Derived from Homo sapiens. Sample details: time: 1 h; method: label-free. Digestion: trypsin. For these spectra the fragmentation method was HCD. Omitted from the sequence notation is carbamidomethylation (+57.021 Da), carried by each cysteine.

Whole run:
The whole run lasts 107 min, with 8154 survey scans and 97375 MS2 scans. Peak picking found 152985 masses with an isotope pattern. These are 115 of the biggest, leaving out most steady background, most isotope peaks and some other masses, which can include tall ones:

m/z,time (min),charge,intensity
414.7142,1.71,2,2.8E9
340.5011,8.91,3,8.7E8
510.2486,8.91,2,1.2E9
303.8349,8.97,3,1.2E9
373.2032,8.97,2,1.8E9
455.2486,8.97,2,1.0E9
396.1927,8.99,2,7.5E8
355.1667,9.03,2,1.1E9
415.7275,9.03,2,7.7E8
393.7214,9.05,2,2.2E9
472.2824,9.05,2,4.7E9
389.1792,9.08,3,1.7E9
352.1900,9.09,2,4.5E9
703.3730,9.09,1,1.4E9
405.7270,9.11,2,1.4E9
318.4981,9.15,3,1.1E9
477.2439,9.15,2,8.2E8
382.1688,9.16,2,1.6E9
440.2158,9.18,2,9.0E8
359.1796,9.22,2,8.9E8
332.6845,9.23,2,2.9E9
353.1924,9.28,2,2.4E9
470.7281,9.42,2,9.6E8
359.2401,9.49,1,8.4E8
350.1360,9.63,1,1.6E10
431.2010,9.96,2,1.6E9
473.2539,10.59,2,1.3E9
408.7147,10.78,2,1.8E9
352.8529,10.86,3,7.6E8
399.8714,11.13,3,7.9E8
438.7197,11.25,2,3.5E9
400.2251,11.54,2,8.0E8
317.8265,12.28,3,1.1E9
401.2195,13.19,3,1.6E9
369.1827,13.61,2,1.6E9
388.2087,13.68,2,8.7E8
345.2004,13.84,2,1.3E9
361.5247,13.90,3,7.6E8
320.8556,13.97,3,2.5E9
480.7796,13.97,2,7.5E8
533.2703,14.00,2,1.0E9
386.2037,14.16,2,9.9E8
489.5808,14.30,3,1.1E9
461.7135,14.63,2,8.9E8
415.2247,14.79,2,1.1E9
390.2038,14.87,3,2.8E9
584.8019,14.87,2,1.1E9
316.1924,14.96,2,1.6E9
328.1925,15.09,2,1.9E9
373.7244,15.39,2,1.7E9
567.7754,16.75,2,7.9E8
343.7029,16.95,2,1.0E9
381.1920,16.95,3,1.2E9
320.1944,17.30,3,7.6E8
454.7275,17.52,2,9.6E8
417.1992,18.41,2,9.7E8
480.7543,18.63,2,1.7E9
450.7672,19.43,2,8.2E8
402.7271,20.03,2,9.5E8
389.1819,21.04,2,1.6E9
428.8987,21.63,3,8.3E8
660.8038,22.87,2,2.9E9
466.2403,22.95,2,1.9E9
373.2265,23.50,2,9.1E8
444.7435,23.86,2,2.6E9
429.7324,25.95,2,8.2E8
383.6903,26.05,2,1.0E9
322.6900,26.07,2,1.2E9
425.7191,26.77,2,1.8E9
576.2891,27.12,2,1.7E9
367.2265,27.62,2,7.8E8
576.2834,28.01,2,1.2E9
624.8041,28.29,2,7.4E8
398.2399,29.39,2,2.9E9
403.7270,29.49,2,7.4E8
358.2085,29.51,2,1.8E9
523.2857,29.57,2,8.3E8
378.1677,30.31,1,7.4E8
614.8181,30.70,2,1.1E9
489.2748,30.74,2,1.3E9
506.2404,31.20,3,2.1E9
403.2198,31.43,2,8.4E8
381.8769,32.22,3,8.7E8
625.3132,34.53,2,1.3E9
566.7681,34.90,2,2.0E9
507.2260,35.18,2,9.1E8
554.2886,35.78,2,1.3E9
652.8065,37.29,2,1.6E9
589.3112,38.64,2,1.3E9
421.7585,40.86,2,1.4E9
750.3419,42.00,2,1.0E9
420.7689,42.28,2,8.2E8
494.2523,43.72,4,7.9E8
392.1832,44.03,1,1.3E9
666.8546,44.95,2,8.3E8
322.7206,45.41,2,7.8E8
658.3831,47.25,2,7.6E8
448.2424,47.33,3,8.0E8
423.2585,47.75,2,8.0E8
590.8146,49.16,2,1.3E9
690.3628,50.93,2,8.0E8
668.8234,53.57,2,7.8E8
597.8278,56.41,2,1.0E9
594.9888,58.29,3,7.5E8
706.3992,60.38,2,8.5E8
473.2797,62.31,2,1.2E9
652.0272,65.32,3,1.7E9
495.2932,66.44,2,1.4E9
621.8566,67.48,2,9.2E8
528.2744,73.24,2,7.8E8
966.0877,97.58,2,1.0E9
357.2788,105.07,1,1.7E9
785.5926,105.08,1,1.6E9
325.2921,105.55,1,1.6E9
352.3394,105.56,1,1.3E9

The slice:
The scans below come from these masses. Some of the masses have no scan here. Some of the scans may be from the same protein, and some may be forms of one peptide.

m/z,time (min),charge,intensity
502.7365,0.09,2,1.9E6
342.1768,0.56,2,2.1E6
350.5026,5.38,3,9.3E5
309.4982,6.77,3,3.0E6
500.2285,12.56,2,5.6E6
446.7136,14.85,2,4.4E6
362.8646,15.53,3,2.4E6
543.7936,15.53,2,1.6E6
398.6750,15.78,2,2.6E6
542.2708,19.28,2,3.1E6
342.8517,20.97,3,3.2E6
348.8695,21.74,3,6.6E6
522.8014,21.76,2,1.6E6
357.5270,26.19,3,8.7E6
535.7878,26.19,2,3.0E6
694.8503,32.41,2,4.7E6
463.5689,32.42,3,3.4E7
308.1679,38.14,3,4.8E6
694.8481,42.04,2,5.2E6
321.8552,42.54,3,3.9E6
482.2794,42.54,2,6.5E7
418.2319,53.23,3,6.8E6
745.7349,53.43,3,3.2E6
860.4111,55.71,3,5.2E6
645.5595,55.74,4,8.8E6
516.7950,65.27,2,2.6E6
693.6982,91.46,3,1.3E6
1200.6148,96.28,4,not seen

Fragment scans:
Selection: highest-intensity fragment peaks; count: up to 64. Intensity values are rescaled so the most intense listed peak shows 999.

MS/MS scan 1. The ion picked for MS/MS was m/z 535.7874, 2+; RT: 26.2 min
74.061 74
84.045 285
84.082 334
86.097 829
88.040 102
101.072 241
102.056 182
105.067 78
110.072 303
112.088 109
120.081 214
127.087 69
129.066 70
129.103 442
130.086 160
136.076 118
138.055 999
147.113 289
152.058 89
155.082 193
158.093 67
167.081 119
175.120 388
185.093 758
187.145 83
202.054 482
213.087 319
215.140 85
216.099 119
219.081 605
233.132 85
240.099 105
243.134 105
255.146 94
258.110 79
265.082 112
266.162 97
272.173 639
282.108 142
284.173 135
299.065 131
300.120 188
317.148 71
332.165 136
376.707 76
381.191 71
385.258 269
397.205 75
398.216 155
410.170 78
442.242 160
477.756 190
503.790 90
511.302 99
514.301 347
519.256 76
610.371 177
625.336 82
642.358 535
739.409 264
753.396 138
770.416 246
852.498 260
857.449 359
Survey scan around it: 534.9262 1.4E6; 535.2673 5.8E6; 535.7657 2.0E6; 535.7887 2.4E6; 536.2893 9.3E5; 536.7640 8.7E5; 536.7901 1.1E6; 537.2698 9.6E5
Candidates:
  AM[Oxidation]IEVINHK (almost certain)
Protein: Tripeptidyl-peptidase 2 (TPP2, P29144)
Ions assigned:
  84.045 E-H2O immonium
  84.082 K-NH3 immonium
  86.097 L/I immonium
  102.056 E immonium
  110.072 H immonium
  129.103 y1-H2O
  130.086 y1-NH3
  147.113 y1
  155.082 b2-CH4SO
  219.081 b2
  266.162 y2-H2O
  284.173 y2
  332.165 b3
  381.191 y3-NH3
  398.216 y3
  503.790 p-CH4SO++
  511.302 y4
  610.371 y5
  739.409 y6
  852.498 y7
Likely co-fragmented peptide: DPSQQELPR/2 at m/z 535.27, with y1 175.120, b2 213.087, y2 272.173, b3 300.120, y3 385.258, y4 514.301, y5 642.358, y6 770.416, y7 857.449

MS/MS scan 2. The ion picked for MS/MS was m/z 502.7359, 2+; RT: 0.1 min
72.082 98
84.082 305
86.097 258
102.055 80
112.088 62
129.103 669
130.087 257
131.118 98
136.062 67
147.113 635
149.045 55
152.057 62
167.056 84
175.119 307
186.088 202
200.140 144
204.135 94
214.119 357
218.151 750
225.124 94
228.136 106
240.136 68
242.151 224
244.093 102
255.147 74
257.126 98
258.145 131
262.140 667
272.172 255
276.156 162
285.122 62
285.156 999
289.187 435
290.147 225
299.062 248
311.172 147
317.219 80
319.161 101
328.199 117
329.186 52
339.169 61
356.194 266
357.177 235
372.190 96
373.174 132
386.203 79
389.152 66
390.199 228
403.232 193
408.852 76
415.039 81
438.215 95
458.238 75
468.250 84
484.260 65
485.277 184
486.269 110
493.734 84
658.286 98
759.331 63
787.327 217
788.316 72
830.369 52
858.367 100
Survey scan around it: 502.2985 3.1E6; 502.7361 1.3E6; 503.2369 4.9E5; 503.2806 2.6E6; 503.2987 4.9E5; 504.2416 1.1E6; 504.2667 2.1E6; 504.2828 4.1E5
Candidates:
  ERNEEEAK (highly likely)
Protein: Serine/Arginine-related protein 53 (RSRC1, Q96IZ7)
Ions assigned:
  84.082 K-NH3 immonium
  102.055 a1
  112.088 R-NH3 immonium
  129.103 y1-H2O
  130.087 y1-NH3
  147.113 y1
  200.140 y2-H2O
  218.151 y2
  329.186 y3-H2O
  438.215 y7++
  493.734 p-H2O++
  658.286 b5
  759.331 a6
  787.327 b6
  830.369 a7
  858.367 b7

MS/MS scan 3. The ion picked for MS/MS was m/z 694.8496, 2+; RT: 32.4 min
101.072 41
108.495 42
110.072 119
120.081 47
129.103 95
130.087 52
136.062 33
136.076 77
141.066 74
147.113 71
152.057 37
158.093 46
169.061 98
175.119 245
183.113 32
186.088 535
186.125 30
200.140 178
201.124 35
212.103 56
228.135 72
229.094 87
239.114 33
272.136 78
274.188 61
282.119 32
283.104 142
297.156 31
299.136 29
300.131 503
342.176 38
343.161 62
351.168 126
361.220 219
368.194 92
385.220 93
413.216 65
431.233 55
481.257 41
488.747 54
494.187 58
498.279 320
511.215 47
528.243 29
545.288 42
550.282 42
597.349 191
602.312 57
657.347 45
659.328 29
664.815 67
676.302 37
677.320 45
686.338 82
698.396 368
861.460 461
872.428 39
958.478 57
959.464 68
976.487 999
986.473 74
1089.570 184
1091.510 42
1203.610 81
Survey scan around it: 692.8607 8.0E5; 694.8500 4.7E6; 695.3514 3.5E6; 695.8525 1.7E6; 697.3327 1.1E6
Candidates:
  ANNIDYTVHSVR (almost certain)
Protein: Tripeptidyl-peptidase 2 (TPP2, P29144)
Ions assigned:
  110.072 H immonium
  136.076 Y immonium
  158.093 a2
  169.061 b2-NH3
  175.119 y1
  183.113 int. TV-H2O
  186.088 b2
  200.140 int. NI-CO
  201.124 int. TV
  228.135 int. NI
  229.094 int. NN
  272.136 a3
  274.188 y2
  282.119 b3-H2O
  283.104 b3-NH3
  300.131 b3
  342.176 int. NNI
  343.161 int. NID
  361.220 y3
  385.220 a4
  413.216 b4
  431.233 y7++
  481.257 y4-NH3
  488.747 y8++
  498.279 y4
  511.215 b5-NH3
  528.243 b5
  545.288 y9++
  597.349 y5
  602.312 y10++
  659.328 y11++
  686.338 p-NH3++
  698.396 y6
  861.460 y7
  958.478 y8-H2O
  959.464 y8-NH3
  976.487 y8
  1089.570 y9
  1203.610 y10

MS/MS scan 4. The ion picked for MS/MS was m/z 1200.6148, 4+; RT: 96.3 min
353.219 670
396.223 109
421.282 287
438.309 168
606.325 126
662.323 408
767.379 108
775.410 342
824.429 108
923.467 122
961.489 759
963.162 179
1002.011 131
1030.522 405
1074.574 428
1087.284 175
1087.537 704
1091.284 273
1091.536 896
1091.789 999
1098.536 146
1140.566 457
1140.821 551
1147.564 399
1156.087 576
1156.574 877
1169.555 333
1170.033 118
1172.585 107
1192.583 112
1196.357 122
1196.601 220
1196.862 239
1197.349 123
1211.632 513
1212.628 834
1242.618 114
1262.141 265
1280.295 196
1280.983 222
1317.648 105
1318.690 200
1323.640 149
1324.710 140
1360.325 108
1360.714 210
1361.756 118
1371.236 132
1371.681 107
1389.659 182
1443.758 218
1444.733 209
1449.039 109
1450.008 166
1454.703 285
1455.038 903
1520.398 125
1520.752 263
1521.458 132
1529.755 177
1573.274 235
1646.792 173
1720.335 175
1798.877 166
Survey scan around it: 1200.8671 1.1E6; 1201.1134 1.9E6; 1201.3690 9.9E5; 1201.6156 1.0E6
Candidates: unknown

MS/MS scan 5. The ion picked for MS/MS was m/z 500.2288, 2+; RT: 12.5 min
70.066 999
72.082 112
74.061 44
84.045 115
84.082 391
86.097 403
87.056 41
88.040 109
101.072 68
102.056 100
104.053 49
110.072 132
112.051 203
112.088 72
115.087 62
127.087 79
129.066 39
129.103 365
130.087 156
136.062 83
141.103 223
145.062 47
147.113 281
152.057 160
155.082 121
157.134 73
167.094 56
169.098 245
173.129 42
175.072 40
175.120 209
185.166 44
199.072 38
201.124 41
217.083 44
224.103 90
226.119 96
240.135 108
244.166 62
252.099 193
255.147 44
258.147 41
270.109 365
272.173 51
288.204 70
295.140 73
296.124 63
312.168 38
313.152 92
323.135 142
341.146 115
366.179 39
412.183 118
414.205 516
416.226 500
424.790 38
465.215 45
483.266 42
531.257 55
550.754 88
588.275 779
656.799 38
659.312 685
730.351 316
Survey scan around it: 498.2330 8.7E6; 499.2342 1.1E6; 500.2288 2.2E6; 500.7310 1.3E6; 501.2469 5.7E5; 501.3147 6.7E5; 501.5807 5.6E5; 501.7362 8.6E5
Candidates:
  DGPAAGDSGPR (almost certain)
Protein: Cytoplasmic tRNA 2-thiolation protein 2 (CTU2, Q2VPK5)
Ions assigned:
  70.066 P immonium
  88.040 a1
  101.072 int. AG-CO
  112.088 R-NH3 immonium
  127.087 int. GP-CO
  129.066 int. AG
  141.103 int. PA-CO
  145.062 a2
  155.082 int. GP
  169.098 int. PA
  175.120 y1
  226.119 int. GPA
  240.135 int. PAA
  252.099 b3-H2O
  255.147 y2-NH3
  270.109 b3
  272.173 y2
  312.168 y3-NH3
  313.152 a4
  323.135 b4-H2O
  341.146 b4
  412.183 b5
  414.205 y9++
  416.226 y4
  531.257 y5
  588.275 y6
  659.312 y7
  730.351 y8

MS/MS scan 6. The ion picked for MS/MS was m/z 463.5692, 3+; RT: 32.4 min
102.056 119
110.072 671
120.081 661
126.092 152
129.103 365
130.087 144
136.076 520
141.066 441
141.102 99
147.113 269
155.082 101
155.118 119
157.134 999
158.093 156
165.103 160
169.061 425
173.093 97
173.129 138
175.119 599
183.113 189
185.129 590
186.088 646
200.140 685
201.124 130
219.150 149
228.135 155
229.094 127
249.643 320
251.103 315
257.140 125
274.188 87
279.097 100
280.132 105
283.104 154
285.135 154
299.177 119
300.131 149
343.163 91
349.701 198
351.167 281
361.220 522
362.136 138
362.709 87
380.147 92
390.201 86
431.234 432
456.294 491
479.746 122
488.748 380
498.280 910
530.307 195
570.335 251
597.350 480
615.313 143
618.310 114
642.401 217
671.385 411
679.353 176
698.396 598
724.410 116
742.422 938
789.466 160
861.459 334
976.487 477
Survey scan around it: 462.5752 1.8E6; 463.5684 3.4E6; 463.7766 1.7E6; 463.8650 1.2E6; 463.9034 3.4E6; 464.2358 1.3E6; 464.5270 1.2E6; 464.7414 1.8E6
The same neutral mass as scan 3, at another charge and at about the same time. Shared peaks include that scan's y3, y4, y5, y6, y7, y7++, y8 and y8++.
Candidates:
  ANNIDYTVHSVR (almost certain)
Protein: Tripeptidyl-peptidase 2 (TPP2, P29144)
Ions assigned:
  110.072 H immonium
  136.076 Y immonium
  158.093 a2
  169.061 b2-NH3
  173.129 int. TV-CO
  175.119 y1
  183.113 int. TV-H2O
  186.088 b2
  200.140 int. NI-CO
  201.124 int. TV
  228.135 int. NI
  229.094 int. NN
  249.643 y4++
  251.103 int. DY-CO
  274.188 y2
  279.097 int. DY
  283.104 b3-NH3
  299.177 y5++
  300.131 b3
  343.163 int. NID
  349.701 y6++
  361.220 y3
  362.136 int. DYT-H2O
  380.147 int. DYT
  431.234 y7++
  479.746 y8-H2O++
  488.748 y8++
  498.280 y4
  597.350 y5
  698.396 y6
  861.459 y7
  976.487 y8

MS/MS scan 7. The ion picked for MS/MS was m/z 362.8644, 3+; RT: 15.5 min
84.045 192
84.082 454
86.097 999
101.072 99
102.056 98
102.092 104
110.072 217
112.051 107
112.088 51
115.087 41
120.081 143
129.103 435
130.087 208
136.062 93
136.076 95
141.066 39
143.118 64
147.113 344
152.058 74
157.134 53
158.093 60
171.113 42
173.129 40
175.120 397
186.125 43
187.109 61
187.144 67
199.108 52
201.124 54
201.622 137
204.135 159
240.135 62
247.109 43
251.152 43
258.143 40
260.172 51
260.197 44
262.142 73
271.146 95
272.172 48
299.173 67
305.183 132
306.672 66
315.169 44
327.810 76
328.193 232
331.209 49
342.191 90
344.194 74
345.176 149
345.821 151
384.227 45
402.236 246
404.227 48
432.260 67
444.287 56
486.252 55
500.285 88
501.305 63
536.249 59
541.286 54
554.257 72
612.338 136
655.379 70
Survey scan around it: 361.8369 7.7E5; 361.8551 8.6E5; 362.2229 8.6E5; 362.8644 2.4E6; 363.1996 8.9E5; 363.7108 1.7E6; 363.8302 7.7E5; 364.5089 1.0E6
Candidates:
  EKGEGALPTGK (almost certain)
Protein: Protein LYRIC (MTDH, Q86UE4)
Ions assigned:
  84.045 E-H2O immonium
  84.082 K-NH3 immonium
  86.097 L/I immonium
  102.056 a1
  129.103 y1-H2O
  130.087 y1-NH3
  147.113 y1
  186.125 y2-H2O
  187.109 y2-NH3
  201.622 y4++
  204.135 y2
  240.135 b2-H2O
  258.143 b2
  305.183 y3
  315.169 b3
  384.227 y4-H2O
  402.236 y4
  554.257 b6-H2O

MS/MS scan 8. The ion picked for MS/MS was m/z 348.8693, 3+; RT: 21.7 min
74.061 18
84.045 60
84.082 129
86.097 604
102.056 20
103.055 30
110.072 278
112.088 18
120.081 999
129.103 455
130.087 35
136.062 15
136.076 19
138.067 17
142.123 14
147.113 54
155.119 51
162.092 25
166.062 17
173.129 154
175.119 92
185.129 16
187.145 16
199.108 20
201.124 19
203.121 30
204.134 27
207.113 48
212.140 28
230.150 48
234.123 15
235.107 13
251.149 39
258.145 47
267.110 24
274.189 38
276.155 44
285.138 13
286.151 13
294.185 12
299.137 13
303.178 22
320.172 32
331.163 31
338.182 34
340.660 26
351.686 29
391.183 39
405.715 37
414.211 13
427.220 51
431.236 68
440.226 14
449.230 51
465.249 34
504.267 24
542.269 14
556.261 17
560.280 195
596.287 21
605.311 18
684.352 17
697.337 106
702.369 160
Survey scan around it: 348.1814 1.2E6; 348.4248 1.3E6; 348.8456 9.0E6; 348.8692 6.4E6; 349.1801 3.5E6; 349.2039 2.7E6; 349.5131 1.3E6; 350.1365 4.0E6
Candidates:
  ITKPTIDEK (almost certain)
Protein: Eukaryotic translation initiation factor 4 gamma 3 (EIF4G3, O43432)
Ions assigned:
  74.061 y1++
  84.045 E-H2O immonium
  84.082 K-NH3 immonium
  86.097 L/I immonium
  102.056 E immonium
  129.103 y1-H2O
  130.087 y1-NH3
  147.113 y1
  187.145 a2
  258.145 y2-H2O
  276.155 y2
  351.686 y6++
  391.183 y3
  427.220 int. PTID
  504.267 y4
  556.261 int. PTIDE
  605.311 y5
  684.352 y6-H2O
  702.369 y6

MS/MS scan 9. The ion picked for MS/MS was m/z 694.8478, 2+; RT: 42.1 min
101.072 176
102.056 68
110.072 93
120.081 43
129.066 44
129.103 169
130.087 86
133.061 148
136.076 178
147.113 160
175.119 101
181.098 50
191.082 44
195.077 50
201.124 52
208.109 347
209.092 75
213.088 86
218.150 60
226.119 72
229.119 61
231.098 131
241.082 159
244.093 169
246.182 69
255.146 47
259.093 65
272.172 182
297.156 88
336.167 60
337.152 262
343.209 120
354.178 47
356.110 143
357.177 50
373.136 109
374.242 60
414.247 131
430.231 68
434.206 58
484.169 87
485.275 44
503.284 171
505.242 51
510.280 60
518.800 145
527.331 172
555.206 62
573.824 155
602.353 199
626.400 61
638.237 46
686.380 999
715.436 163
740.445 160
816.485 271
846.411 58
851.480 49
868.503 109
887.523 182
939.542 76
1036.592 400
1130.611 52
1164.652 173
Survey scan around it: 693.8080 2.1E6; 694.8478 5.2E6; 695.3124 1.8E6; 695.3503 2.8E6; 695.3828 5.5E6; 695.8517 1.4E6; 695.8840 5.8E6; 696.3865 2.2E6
Candidates:
  EEDQATLVEQVK (almost certain)
Protein: Serine/Arginine-related protein 53 (RSRC1, Q96IZ7)
Ions assigned:
  101.072 Q immonium
  102.056 a1
  129.103 y1-H2O
  130.087 y1-NH3
  147.113 y1
  231.098 a2
  241.082 b2-H2O
  246.182 y2
  259.093 b2
  356.110 b3-H2O
  357.177 int. VEQ
  373.136 int. EDQ
  374.242 y3
  484.169 b4-H2O
  485.275 y4-H2O
  503.284 y4
  555.206 b5-H2O
  602.353 y5
  715.436 y6
  816.485 y7
  887.523 y8
  1130.611 y10
Likely co-fragmented peptide: QPQPAQNVLAAPR/2 at m/z 695.38, with y1 175.119, b2 226.119, y2 272.172, y3 343.209, b3 354.178, y4 414.247, y5 527.331, y6 626.400, y7 740.445, y8 868.503, y9 939.542, y10 1036.592, y11 1164.652

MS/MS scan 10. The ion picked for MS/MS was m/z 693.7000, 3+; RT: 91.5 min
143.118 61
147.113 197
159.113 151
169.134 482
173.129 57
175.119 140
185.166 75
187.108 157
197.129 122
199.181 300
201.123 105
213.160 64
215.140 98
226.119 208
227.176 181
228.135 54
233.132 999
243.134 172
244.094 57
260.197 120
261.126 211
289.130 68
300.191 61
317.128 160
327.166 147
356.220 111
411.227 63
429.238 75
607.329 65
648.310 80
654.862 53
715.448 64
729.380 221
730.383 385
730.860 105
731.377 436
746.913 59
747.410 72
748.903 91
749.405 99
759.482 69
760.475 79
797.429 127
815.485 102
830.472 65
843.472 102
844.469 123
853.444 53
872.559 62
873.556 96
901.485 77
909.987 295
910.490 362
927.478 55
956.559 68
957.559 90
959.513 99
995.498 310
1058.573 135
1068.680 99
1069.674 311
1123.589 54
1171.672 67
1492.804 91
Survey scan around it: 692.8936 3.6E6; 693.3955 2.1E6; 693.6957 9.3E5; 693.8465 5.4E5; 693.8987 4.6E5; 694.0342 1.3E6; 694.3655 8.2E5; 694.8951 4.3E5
Candidates:
  M[Oxidation]LPQTPSHLVEDLQDVIK (almost certain)
Protein: Transcriptional activator Myb (MYB, P10242)
Ions assigned:
  147.113 y1
  197.129 b2-CH4SO
  233.132 a2
  260.197 y2
  261.126 b2
  327.166 int. PQT
  648.310 int. PQTPSH
  654.862 y11++
  715.448 y6
  730.860 b13-NH3++
  746.913 y13++
  747.410 y13++ M+1
  797.429 y14++
  830.472 y7
  901.485 y16-NH3++
  909.987 y16++
  910.490 y16++ M+1
  959.513 y8
  1058.573 y9
  1171.672 y10
  1492.804 y13

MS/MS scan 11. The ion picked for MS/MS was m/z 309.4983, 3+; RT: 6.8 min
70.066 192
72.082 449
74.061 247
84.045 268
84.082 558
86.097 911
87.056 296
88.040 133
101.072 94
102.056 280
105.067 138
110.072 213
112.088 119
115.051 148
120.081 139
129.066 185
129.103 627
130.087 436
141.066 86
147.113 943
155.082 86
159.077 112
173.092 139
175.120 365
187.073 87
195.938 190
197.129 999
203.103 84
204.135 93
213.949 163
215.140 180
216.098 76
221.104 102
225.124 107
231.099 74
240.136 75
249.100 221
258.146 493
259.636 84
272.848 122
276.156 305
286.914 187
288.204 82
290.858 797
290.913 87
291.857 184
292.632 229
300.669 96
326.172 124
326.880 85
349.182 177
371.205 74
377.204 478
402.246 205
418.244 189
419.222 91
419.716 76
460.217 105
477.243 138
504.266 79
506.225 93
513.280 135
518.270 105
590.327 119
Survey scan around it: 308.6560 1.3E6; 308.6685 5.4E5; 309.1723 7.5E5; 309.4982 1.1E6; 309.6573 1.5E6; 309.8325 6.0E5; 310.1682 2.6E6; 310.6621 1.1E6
Candidates:
  TAHNAREK (more likely than not)
Protein: Cytochrome P450 7A1 (CYP7A1, P22680), if the peptide is right
Ions assigned:
  74.061 y1++
  84.045 E-H2O immonium
  84.082 K-NH3 immonium
  87.056 N immonium
  102.056 E immonium
  110.072 H immonium
  112.088 R-NH3 immonium
  129.103 y1-H2O
  130.087 y1-NH3
  147.113 y1
  155.082 b2-H2O
  173.092 b2
  258.146 y2-H2O
  276.156 y2
  326.172 b6++

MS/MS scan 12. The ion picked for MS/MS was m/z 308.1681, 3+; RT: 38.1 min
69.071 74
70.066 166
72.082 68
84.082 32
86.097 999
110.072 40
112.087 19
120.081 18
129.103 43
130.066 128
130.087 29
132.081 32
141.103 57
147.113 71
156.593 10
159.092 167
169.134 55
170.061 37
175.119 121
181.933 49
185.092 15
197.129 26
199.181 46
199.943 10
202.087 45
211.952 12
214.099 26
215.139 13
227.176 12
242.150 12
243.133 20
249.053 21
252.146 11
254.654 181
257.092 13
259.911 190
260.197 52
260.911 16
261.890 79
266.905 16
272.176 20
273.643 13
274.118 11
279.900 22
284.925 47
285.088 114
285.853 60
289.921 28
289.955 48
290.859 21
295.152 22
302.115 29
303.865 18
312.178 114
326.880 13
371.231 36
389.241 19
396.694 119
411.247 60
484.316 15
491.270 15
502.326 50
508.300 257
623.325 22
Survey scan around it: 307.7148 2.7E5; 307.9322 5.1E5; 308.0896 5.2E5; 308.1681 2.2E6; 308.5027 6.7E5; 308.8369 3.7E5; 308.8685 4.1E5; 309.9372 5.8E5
Candidates:
  IWDPVHR (almost certain)
Protein: Tripeptidyl-peptidase 2 (TPP2, P29144)
Ions assigned:
  70.066 P immonium
  72.082 V immonium
  86.097 L/I immonium
  110.072 H immonium
  112.087 R-NH3 immonium
  156.593 y2++
  159.092 W immonium
  169.134 int. PV-CO
  175.119 y1
  197.129 int. PV
  254.654 y4++
  272.176 a2
  274.118 int. WD-CO
  295.152 y2-NH3
  302.115 int. WD
  312.178 y2
  396.694 y6-NH3++
  411.247 y3
  491.270 y4-NH3
  508.300 y4
  623.325 y5

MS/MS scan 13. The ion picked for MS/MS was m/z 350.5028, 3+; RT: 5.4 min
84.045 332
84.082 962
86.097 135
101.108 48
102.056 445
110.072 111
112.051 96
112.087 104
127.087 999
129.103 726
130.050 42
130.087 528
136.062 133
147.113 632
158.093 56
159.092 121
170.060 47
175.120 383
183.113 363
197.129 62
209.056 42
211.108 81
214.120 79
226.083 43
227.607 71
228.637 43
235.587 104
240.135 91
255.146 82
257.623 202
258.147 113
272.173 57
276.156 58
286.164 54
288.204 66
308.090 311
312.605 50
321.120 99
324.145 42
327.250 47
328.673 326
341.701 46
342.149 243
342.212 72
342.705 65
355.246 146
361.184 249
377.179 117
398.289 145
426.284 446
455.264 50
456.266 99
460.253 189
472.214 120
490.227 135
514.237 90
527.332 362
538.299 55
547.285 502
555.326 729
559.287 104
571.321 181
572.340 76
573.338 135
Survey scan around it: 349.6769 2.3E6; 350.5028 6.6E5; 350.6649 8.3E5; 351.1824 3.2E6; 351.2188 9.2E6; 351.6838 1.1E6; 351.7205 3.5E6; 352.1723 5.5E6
Candidates: unknown

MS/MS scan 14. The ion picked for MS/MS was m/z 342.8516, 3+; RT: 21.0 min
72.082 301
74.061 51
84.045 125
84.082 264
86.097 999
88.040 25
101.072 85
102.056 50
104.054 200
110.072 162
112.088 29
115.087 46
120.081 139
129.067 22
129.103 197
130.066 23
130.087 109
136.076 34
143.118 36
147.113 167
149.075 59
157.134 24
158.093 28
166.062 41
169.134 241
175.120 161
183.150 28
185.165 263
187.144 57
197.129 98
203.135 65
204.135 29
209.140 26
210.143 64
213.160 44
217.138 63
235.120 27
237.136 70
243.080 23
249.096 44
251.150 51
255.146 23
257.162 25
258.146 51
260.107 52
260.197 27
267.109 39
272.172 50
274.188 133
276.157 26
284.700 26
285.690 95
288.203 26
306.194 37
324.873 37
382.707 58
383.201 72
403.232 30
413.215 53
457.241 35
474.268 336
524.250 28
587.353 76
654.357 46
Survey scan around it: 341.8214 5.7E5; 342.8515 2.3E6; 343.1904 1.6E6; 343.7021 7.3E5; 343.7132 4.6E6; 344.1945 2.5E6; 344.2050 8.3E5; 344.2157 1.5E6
Candidates:
  LMQLQHEK (highly likely)
Protein: Coiled-coil domain-containing protein 6 (CCDC6, Q16204)
Ions assigned:
  74.061 y1++
  84.045 E-H2O immonium
  84.082 K-NH3 immonium
  86.097 L/I immonium
  101.072 Q immonium
  102.056 E immonium
  104.054 M immonium
  110.072 H immonium
  129.103 y1-H2O
  130.066 y2-NH3++
  130.087 y1-NH3
  147.113 y1
  217.138 a2
  258.146 y2-H2O
  276.157 y2
  382.707 y6-H2O++
  383.201 y6-NH3++
  413.215 y3
  524.250 y4-NH3
  654.357 y5

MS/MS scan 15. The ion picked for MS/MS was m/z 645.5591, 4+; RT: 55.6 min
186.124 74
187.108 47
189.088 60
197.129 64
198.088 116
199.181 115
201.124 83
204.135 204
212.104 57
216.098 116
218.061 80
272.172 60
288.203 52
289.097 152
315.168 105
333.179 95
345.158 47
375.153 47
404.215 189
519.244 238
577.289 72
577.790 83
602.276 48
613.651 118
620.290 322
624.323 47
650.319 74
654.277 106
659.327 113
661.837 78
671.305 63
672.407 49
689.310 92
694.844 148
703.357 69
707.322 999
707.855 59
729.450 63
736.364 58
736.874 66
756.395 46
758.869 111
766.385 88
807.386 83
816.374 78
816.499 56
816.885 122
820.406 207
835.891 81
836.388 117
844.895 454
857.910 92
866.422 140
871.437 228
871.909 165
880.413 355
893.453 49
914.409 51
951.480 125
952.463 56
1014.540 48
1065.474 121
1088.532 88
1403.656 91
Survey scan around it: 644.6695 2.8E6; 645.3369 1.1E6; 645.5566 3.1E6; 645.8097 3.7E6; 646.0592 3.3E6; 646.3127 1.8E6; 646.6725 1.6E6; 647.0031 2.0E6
Candidates:
  GCALADHLLHTQAQDGAISTDAEGK (almost certain)
Protein: Tripeptidyl-peptidase 2 (TPP2, P29144)
Ions assigned:
  186.124 y2-H2O
  187.108 y2-NH3
  189.088 int. ST
  201.124 int. IS
  204.135 y2
  218.061 b2
  289.097 b3
  315.168 y3-H2O
  333.179 y3
  345.158 y7-H2O++
  375.153 int. STDA
  404.215 y4
  519.244 y5
  602.276 y6-H2O
  620.290 y6
  650.319 b12-H2O++
  659.327 b12++
  689.310 y7-H2O
  694.844 b13++
  707.322 y7
  758.869 b14++
  807.386 b15-H2O++
  820.406 y8
  835.891 b16-H2O++
  836.388 b16-NH3++
  844.895 b16++
  871.909 b17-NH3++
  880.413 b17++
  951.480 b9
  1088.532 b10

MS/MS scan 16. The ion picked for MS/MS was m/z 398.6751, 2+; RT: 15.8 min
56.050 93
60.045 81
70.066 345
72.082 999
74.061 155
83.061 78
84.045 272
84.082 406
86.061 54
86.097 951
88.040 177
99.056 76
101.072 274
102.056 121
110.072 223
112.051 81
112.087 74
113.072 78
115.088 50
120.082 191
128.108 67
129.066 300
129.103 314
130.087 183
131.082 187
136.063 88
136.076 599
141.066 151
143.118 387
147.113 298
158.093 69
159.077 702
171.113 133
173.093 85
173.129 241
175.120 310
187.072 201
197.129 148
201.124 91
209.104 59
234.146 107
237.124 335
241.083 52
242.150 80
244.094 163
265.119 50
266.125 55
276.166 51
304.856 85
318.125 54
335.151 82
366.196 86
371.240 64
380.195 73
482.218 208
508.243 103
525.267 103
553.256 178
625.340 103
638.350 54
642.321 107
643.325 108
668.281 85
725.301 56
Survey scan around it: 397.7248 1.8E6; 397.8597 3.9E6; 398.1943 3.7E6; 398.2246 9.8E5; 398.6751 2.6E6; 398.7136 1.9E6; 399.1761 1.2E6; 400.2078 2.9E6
Candidates:
  AGDAFCR (almost certain)
Protein: Cytoplasmic tRNA 2-thiolation protein 2 (CTU2, Q2VPK5)
Ions assigned:
  88.040 D immonium
  101.072 a2
  112.087 R-NH3 immonium
  120.082 F immonium
  129.066 b2
  158.093 y1-NH3
  175.120 y1
  244.094 b3
  318.125 y2-NH3
  335.151 y2
  482.218 y3
  553.256 y4
  668.281 y5
  725.301 y6

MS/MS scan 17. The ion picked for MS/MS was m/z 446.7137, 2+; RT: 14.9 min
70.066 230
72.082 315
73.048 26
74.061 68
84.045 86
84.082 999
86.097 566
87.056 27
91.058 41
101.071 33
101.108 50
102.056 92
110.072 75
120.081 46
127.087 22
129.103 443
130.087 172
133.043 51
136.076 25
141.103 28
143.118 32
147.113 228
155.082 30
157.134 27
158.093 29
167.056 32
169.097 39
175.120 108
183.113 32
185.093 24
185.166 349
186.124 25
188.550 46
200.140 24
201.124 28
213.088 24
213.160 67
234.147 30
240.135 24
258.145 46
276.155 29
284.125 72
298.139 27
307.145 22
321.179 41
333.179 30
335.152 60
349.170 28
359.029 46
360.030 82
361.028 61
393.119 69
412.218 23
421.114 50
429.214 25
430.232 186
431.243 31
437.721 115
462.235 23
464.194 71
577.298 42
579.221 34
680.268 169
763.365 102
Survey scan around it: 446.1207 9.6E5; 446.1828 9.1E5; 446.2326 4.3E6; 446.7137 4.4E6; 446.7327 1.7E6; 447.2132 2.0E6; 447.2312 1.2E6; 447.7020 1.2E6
Candidates:
  LVTDECR (almost certain)
Protein: Cytosolic 5'-nucleotidase 3A (NT5C3A, Q9H0P0)
Ions assigned:
  72.082 V immonium
  74.061 T immonium
  84.045 E-H2O immonium
  86.097 L/I immonium
  102.056 E immonium
  133.043 C(cam) immonium
  158.093 y1-NH3
  175.120 y1
  185.166 a2
  213.160 b2
  335.152 y2
  464.194 y3
  579.221 y4
  680.268 y5
Likely co-fragmented peptide: KGEFPGEK/2 at m/z 446.23, with y1 147.113, b2 186.124, y2 276.155, y3 333.179, y4 430.232, b4 462.235, y5 577.298, y7 763.365

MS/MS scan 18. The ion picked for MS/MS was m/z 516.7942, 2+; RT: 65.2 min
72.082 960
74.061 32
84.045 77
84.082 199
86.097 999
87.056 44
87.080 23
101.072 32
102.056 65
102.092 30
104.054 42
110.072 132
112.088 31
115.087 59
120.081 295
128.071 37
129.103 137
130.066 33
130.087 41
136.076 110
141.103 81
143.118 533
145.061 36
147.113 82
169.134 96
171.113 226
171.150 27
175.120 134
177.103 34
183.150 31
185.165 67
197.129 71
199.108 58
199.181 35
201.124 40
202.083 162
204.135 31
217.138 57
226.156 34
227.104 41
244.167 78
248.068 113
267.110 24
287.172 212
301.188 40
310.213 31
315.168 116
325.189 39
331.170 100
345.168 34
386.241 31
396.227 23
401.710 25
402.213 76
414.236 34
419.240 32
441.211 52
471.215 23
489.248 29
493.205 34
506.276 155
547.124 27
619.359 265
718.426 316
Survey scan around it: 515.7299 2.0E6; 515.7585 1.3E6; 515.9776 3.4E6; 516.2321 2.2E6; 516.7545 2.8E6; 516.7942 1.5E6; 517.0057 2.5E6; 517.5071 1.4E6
Candidates:
  SGGIVISPFR (almost certain)
Protein: Coiled-coil domain-containing protein 6 (CCDC6, Q16204)
Ions assigned:
  72.082 V immonium
  86.097 L/I immonium
  112.088 R-NH3 immonium
  120.081 F immonium
  143.118 int. GI-CO
  145.061 b2
  171.113 int. GI
  175.120 y1
  201.124 int. IS
  202.083 b3
  287.172 a4
  315.168 b4
  386.241 a5
  396.227 b5-H2O
  402.213 y3-NH3
  414.236 b5
  419.240 y3
  489.248 y4-NH3
  506.276 y4
  619.359 y5
  718.426 y6

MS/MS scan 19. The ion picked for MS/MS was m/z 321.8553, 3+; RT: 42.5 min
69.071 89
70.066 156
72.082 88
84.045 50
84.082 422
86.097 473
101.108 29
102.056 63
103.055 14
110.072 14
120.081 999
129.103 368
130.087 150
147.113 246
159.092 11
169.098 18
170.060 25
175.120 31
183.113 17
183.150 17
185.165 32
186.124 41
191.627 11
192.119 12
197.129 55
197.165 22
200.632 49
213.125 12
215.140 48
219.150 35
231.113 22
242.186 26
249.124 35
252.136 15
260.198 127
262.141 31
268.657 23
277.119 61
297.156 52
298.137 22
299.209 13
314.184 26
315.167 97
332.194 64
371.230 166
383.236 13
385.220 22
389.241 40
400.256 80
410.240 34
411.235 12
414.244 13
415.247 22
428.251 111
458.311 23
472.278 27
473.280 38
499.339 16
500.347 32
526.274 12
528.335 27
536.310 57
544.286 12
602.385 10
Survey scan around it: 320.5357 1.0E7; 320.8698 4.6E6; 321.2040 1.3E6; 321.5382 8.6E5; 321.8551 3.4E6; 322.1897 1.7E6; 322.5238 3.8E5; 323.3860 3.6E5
Candidates:
  KGEIFELK (almost certain)
Protein: AP-1 complex subunit beta-1 (AP1B1, Q10567) (or a close relative)
Ions assigned:
  84.045 E-H2O immonium
  84.082 K-NH3 immonium
  86.097 L/I immonium
  101.108 a1
  102.056 E immonium
  120.081 F immonium
  129.103 y1-H2O
  130.087 y1-NH3
  147.113 y1
  169.098 b2-NH3
  186.124 b2
  242.186 y2-H2O
  249.124 int. FE-CO
  260.198 y2
  268.657 y4++
  277.119 int. FE
  297.156 b3-H2O
  298.137 b3-NH3
  315.167 b3
  371.230 y3-H2O
  389.241 y3
  400.256 a4
  410.240 b4-H2O
  428.251 b4
  536.310 y4

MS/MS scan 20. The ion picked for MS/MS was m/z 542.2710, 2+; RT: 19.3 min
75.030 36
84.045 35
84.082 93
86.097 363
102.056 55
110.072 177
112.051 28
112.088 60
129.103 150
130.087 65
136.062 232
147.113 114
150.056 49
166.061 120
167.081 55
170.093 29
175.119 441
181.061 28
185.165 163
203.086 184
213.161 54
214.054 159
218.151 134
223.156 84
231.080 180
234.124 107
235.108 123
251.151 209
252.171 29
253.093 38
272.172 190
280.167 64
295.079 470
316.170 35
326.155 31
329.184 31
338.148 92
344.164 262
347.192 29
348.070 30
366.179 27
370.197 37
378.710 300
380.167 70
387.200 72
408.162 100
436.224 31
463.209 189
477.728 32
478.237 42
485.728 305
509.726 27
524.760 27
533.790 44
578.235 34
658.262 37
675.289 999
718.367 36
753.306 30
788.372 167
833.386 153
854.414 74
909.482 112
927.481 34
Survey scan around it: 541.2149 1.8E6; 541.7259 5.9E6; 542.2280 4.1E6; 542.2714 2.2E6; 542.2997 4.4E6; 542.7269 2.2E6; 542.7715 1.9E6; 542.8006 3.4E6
Candidates:
  LHDELEEAK (almost certain)
Protein: Eukaryotic translation initiation factor 4 gamma 3 (EIF4G3, O43432)
Ions assigned:
  84.045 E-H2O immonium
  84.082 K-NH3 immonium
  86.097 L/I immonium
  102.056 E immonium
  110.072 H immonium
  129.103 y1-H2O
  130.087 y1-NH3
  147.113 y1
  218.151 y2
  223.156 a2
  251.151 b2
  329.184 y3-H2O
  347.192 y3
  366.179 b3
  485.728 y8++
  718.367 y6
  833.386 y7
Likely co-fragmented peptide: M[Oxidation]M[Oxidation]IPDCQR/2 at m/z 541.73, with y1 175.119, b2 295.079, b3 408.162, y3 463.209, y4 578.235, y5 675.289, y6 788.372

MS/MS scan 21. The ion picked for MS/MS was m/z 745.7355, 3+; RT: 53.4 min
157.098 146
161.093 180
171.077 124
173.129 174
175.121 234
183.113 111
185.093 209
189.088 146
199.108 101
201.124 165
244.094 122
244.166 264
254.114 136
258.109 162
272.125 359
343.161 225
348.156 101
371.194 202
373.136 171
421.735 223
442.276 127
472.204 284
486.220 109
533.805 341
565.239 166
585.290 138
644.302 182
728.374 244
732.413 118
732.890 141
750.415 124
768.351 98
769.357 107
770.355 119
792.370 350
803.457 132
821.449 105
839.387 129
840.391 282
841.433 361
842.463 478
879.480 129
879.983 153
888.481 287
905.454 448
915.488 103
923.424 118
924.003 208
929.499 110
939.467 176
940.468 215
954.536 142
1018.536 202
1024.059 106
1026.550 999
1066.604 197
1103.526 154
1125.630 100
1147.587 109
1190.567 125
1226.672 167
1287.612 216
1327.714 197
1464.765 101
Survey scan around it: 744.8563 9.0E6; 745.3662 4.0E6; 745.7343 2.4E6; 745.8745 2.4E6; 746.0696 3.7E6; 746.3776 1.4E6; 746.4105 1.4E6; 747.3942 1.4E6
Candidates:
  TSTVAPTIHTTVPSPTTTPTPK (almost certain)
Protein: Lysosome-associated membrane glycoprotein 2 (LAMP2, P13473)
Ions assigned:
  157.098 int. PS-CO
  161.093 a2
  171.077 b2-H2O
  173.129 int. TV-CO
  183.113 int. TV-H2O
  185.093 int. PS
  189.088 b2
  199.108 int. PT
  201.124 int. TV
  244.166 y2
  272.125 b3-H2O
  371.194 b4-H2O
  421.735 y8++
  585.290 int. PSPTTT
  732.890 y14++
  842.463 y8
  879.480 y17-H2O++
  879.983 y17-H2O++ M+1
  888.481 y17++
  915.488 y18-NH3++
  924.003 y18++
  929.499 y9
  1024.059 y20++
  1026.550 y10
  1226.672 y12
  1327.714 y13
  1464.765 y14

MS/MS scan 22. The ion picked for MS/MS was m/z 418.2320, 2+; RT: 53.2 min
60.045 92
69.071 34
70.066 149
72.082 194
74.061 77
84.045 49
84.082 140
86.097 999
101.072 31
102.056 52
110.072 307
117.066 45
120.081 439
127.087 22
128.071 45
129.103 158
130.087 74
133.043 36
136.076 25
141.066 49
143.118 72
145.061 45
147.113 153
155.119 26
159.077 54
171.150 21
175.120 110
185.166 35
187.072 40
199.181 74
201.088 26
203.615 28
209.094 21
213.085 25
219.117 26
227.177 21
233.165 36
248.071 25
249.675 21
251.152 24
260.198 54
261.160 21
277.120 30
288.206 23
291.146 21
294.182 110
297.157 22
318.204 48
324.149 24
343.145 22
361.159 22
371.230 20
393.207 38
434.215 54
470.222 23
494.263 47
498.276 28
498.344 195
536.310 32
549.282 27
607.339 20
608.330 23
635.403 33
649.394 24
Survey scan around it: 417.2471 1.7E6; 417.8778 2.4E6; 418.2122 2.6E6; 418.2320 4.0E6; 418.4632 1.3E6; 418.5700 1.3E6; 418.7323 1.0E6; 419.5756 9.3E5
Candidates:
  GEIFELK (less likely)
Protein: AP-1 complex subunit beta-1 (AP1B1, Q10567) (or a close relative), if the peptide is right
Ions assigned:
  84.045 E-H2O immonium
  84.082 K-NH3 immonium
  86.097 L/I immonium
  102.056 E immonium
  120.081 F immonium
  129.103 y1-H2O
  130.087 y1-NH3
  147.113 y1
  159.077 a2
  187.072 b2
  260.198 y2
  371.230 y3-H2O
  536.310 y4
  649.394 y5

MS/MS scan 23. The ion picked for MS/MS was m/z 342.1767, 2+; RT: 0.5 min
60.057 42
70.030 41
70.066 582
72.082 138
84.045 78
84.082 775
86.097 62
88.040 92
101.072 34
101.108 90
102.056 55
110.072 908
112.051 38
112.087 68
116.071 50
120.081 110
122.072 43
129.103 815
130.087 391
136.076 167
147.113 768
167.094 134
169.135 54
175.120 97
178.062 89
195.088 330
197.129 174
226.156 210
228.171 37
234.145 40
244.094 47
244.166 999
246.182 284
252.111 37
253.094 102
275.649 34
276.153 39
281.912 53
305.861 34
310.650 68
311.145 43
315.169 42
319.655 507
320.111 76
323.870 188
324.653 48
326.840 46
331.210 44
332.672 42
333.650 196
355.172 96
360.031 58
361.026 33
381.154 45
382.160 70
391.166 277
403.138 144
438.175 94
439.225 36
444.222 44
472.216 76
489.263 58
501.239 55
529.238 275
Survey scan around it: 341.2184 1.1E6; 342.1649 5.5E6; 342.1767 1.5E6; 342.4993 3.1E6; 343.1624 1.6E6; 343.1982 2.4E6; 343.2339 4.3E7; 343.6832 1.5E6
Candidates:
  GHGADVK (highly likely)
Protein: pre-mRNA 3' end processing protein WDR33 (WDR33, Q9C0J8)
Ions assigned:
  72.082 V immonium
  84.082 K-NH3 immonium
  88.040 D immonium
  101.108 K immonium
  110.072 H immonium
  129.103 y1-H2O
  130.087 y1-NH3
  147.113 y1
  167.094 a2
  195.088 b2
  228.171 y2-H2O
  244.094 int. GAD
  246.182 y2
  252.111 b3
  381.154 int. HGAD
  438.175 b5
  489.263 y5

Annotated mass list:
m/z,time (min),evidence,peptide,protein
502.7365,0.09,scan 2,ERNEEEAK,RSRC1
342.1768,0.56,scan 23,GHGADVK,WDR33
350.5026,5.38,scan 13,unlabelled,-
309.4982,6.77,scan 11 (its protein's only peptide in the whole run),TAHNAREK (uncertain),"CYP7A1, if the peptide is right (rests on one peptide)"
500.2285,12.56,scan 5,DGPAAGDSGPR,CTU2
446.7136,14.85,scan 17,LVTDECR,NT5C3A
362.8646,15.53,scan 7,EKGEGALPTGK,MTDH
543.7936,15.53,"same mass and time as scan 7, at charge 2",EKGEGALPTGK,MTDH
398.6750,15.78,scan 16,AGDAFCR,CTU2
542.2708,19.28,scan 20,LHDELEEAK,EIF4G3
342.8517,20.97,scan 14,LMQLQHEK,CCDC6
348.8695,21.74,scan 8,ITKPTIDEK,EIF4G3
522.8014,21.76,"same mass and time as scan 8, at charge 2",ITKPTIDEK,EIF4G3
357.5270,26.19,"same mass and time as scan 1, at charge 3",AM[Oxidation]IEVINHK,TPP2
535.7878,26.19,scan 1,AM[Oxidation]IEVINHK,TPP2
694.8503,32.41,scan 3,ANNIDYTVHSVR,TPP2
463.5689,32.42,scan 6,ANNIDYTVHSVR,TPP2
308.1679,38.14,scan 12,IWDPVHR,TPP2
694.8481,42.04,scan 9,EEDQATLVEQVK,RSRC1
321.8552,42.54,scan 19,KGEIFELK,AP1B1 (or a close relative)
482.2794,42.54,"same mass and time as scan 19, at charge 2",KGEIFELK,AP1B1 (or a close relative)
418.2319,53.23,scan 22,GEIFELK (only a guess),"AP1B1 (or a close relative), if the peptide is right"
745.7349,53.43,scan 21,TSTVAPTIHTTVPSPTTTPTPK,LAMP2
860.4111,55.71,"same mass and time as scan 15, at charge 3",GCALADHLLHTQAQDGAISTDAEGK,TPP2
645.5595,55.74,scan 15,GCALADHLLHTQAQDGAISTDAEGK,TPP2
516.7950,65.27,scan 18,SGGIVISPFR,CCDC6
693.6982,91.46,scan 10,M[Oxidation]LPQTPSHLVEDLQDVIK,MYB
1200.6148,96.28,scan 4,unlabelled,-

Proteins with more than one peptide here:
- Scans 1, 3, 6, 12 and 15: 4 peptides of Tripeptidyl-peptidase 2 (TPP2, P29144). These scans cover residues 137-143, 313-321, 468-479 and 1128-1152 of its 1249 residues.
- Scans 2 and 9: 2 peptides of Serine/Arginine-related protein 53 (RSRC1, Q96IZ7). These scans cover residues 205-212 and 216-227 of its 334 residues.
- Scans 5 and 16: 2 peptides of Cytoplasmic tRNA 2-thiolation protein 2 (CTU2, Q2VPK5). These scans cover residues 42-48 and 377-387 of its 515 residues.
- Scans 8 and 20: 2 peptides of Eukaryotic translation initiation factor 4 gamma 3 (EIF4G3, O43432). These scans cover residues 874-882 and 1055-1063 of its 1585 residues.
- Scans 14 and 18: 2 peptides of Coiled-coil domain-containing protein 6 (CCDC6, Q16204). These scans cover residues 46-55 and 149-156 of its 474 residues.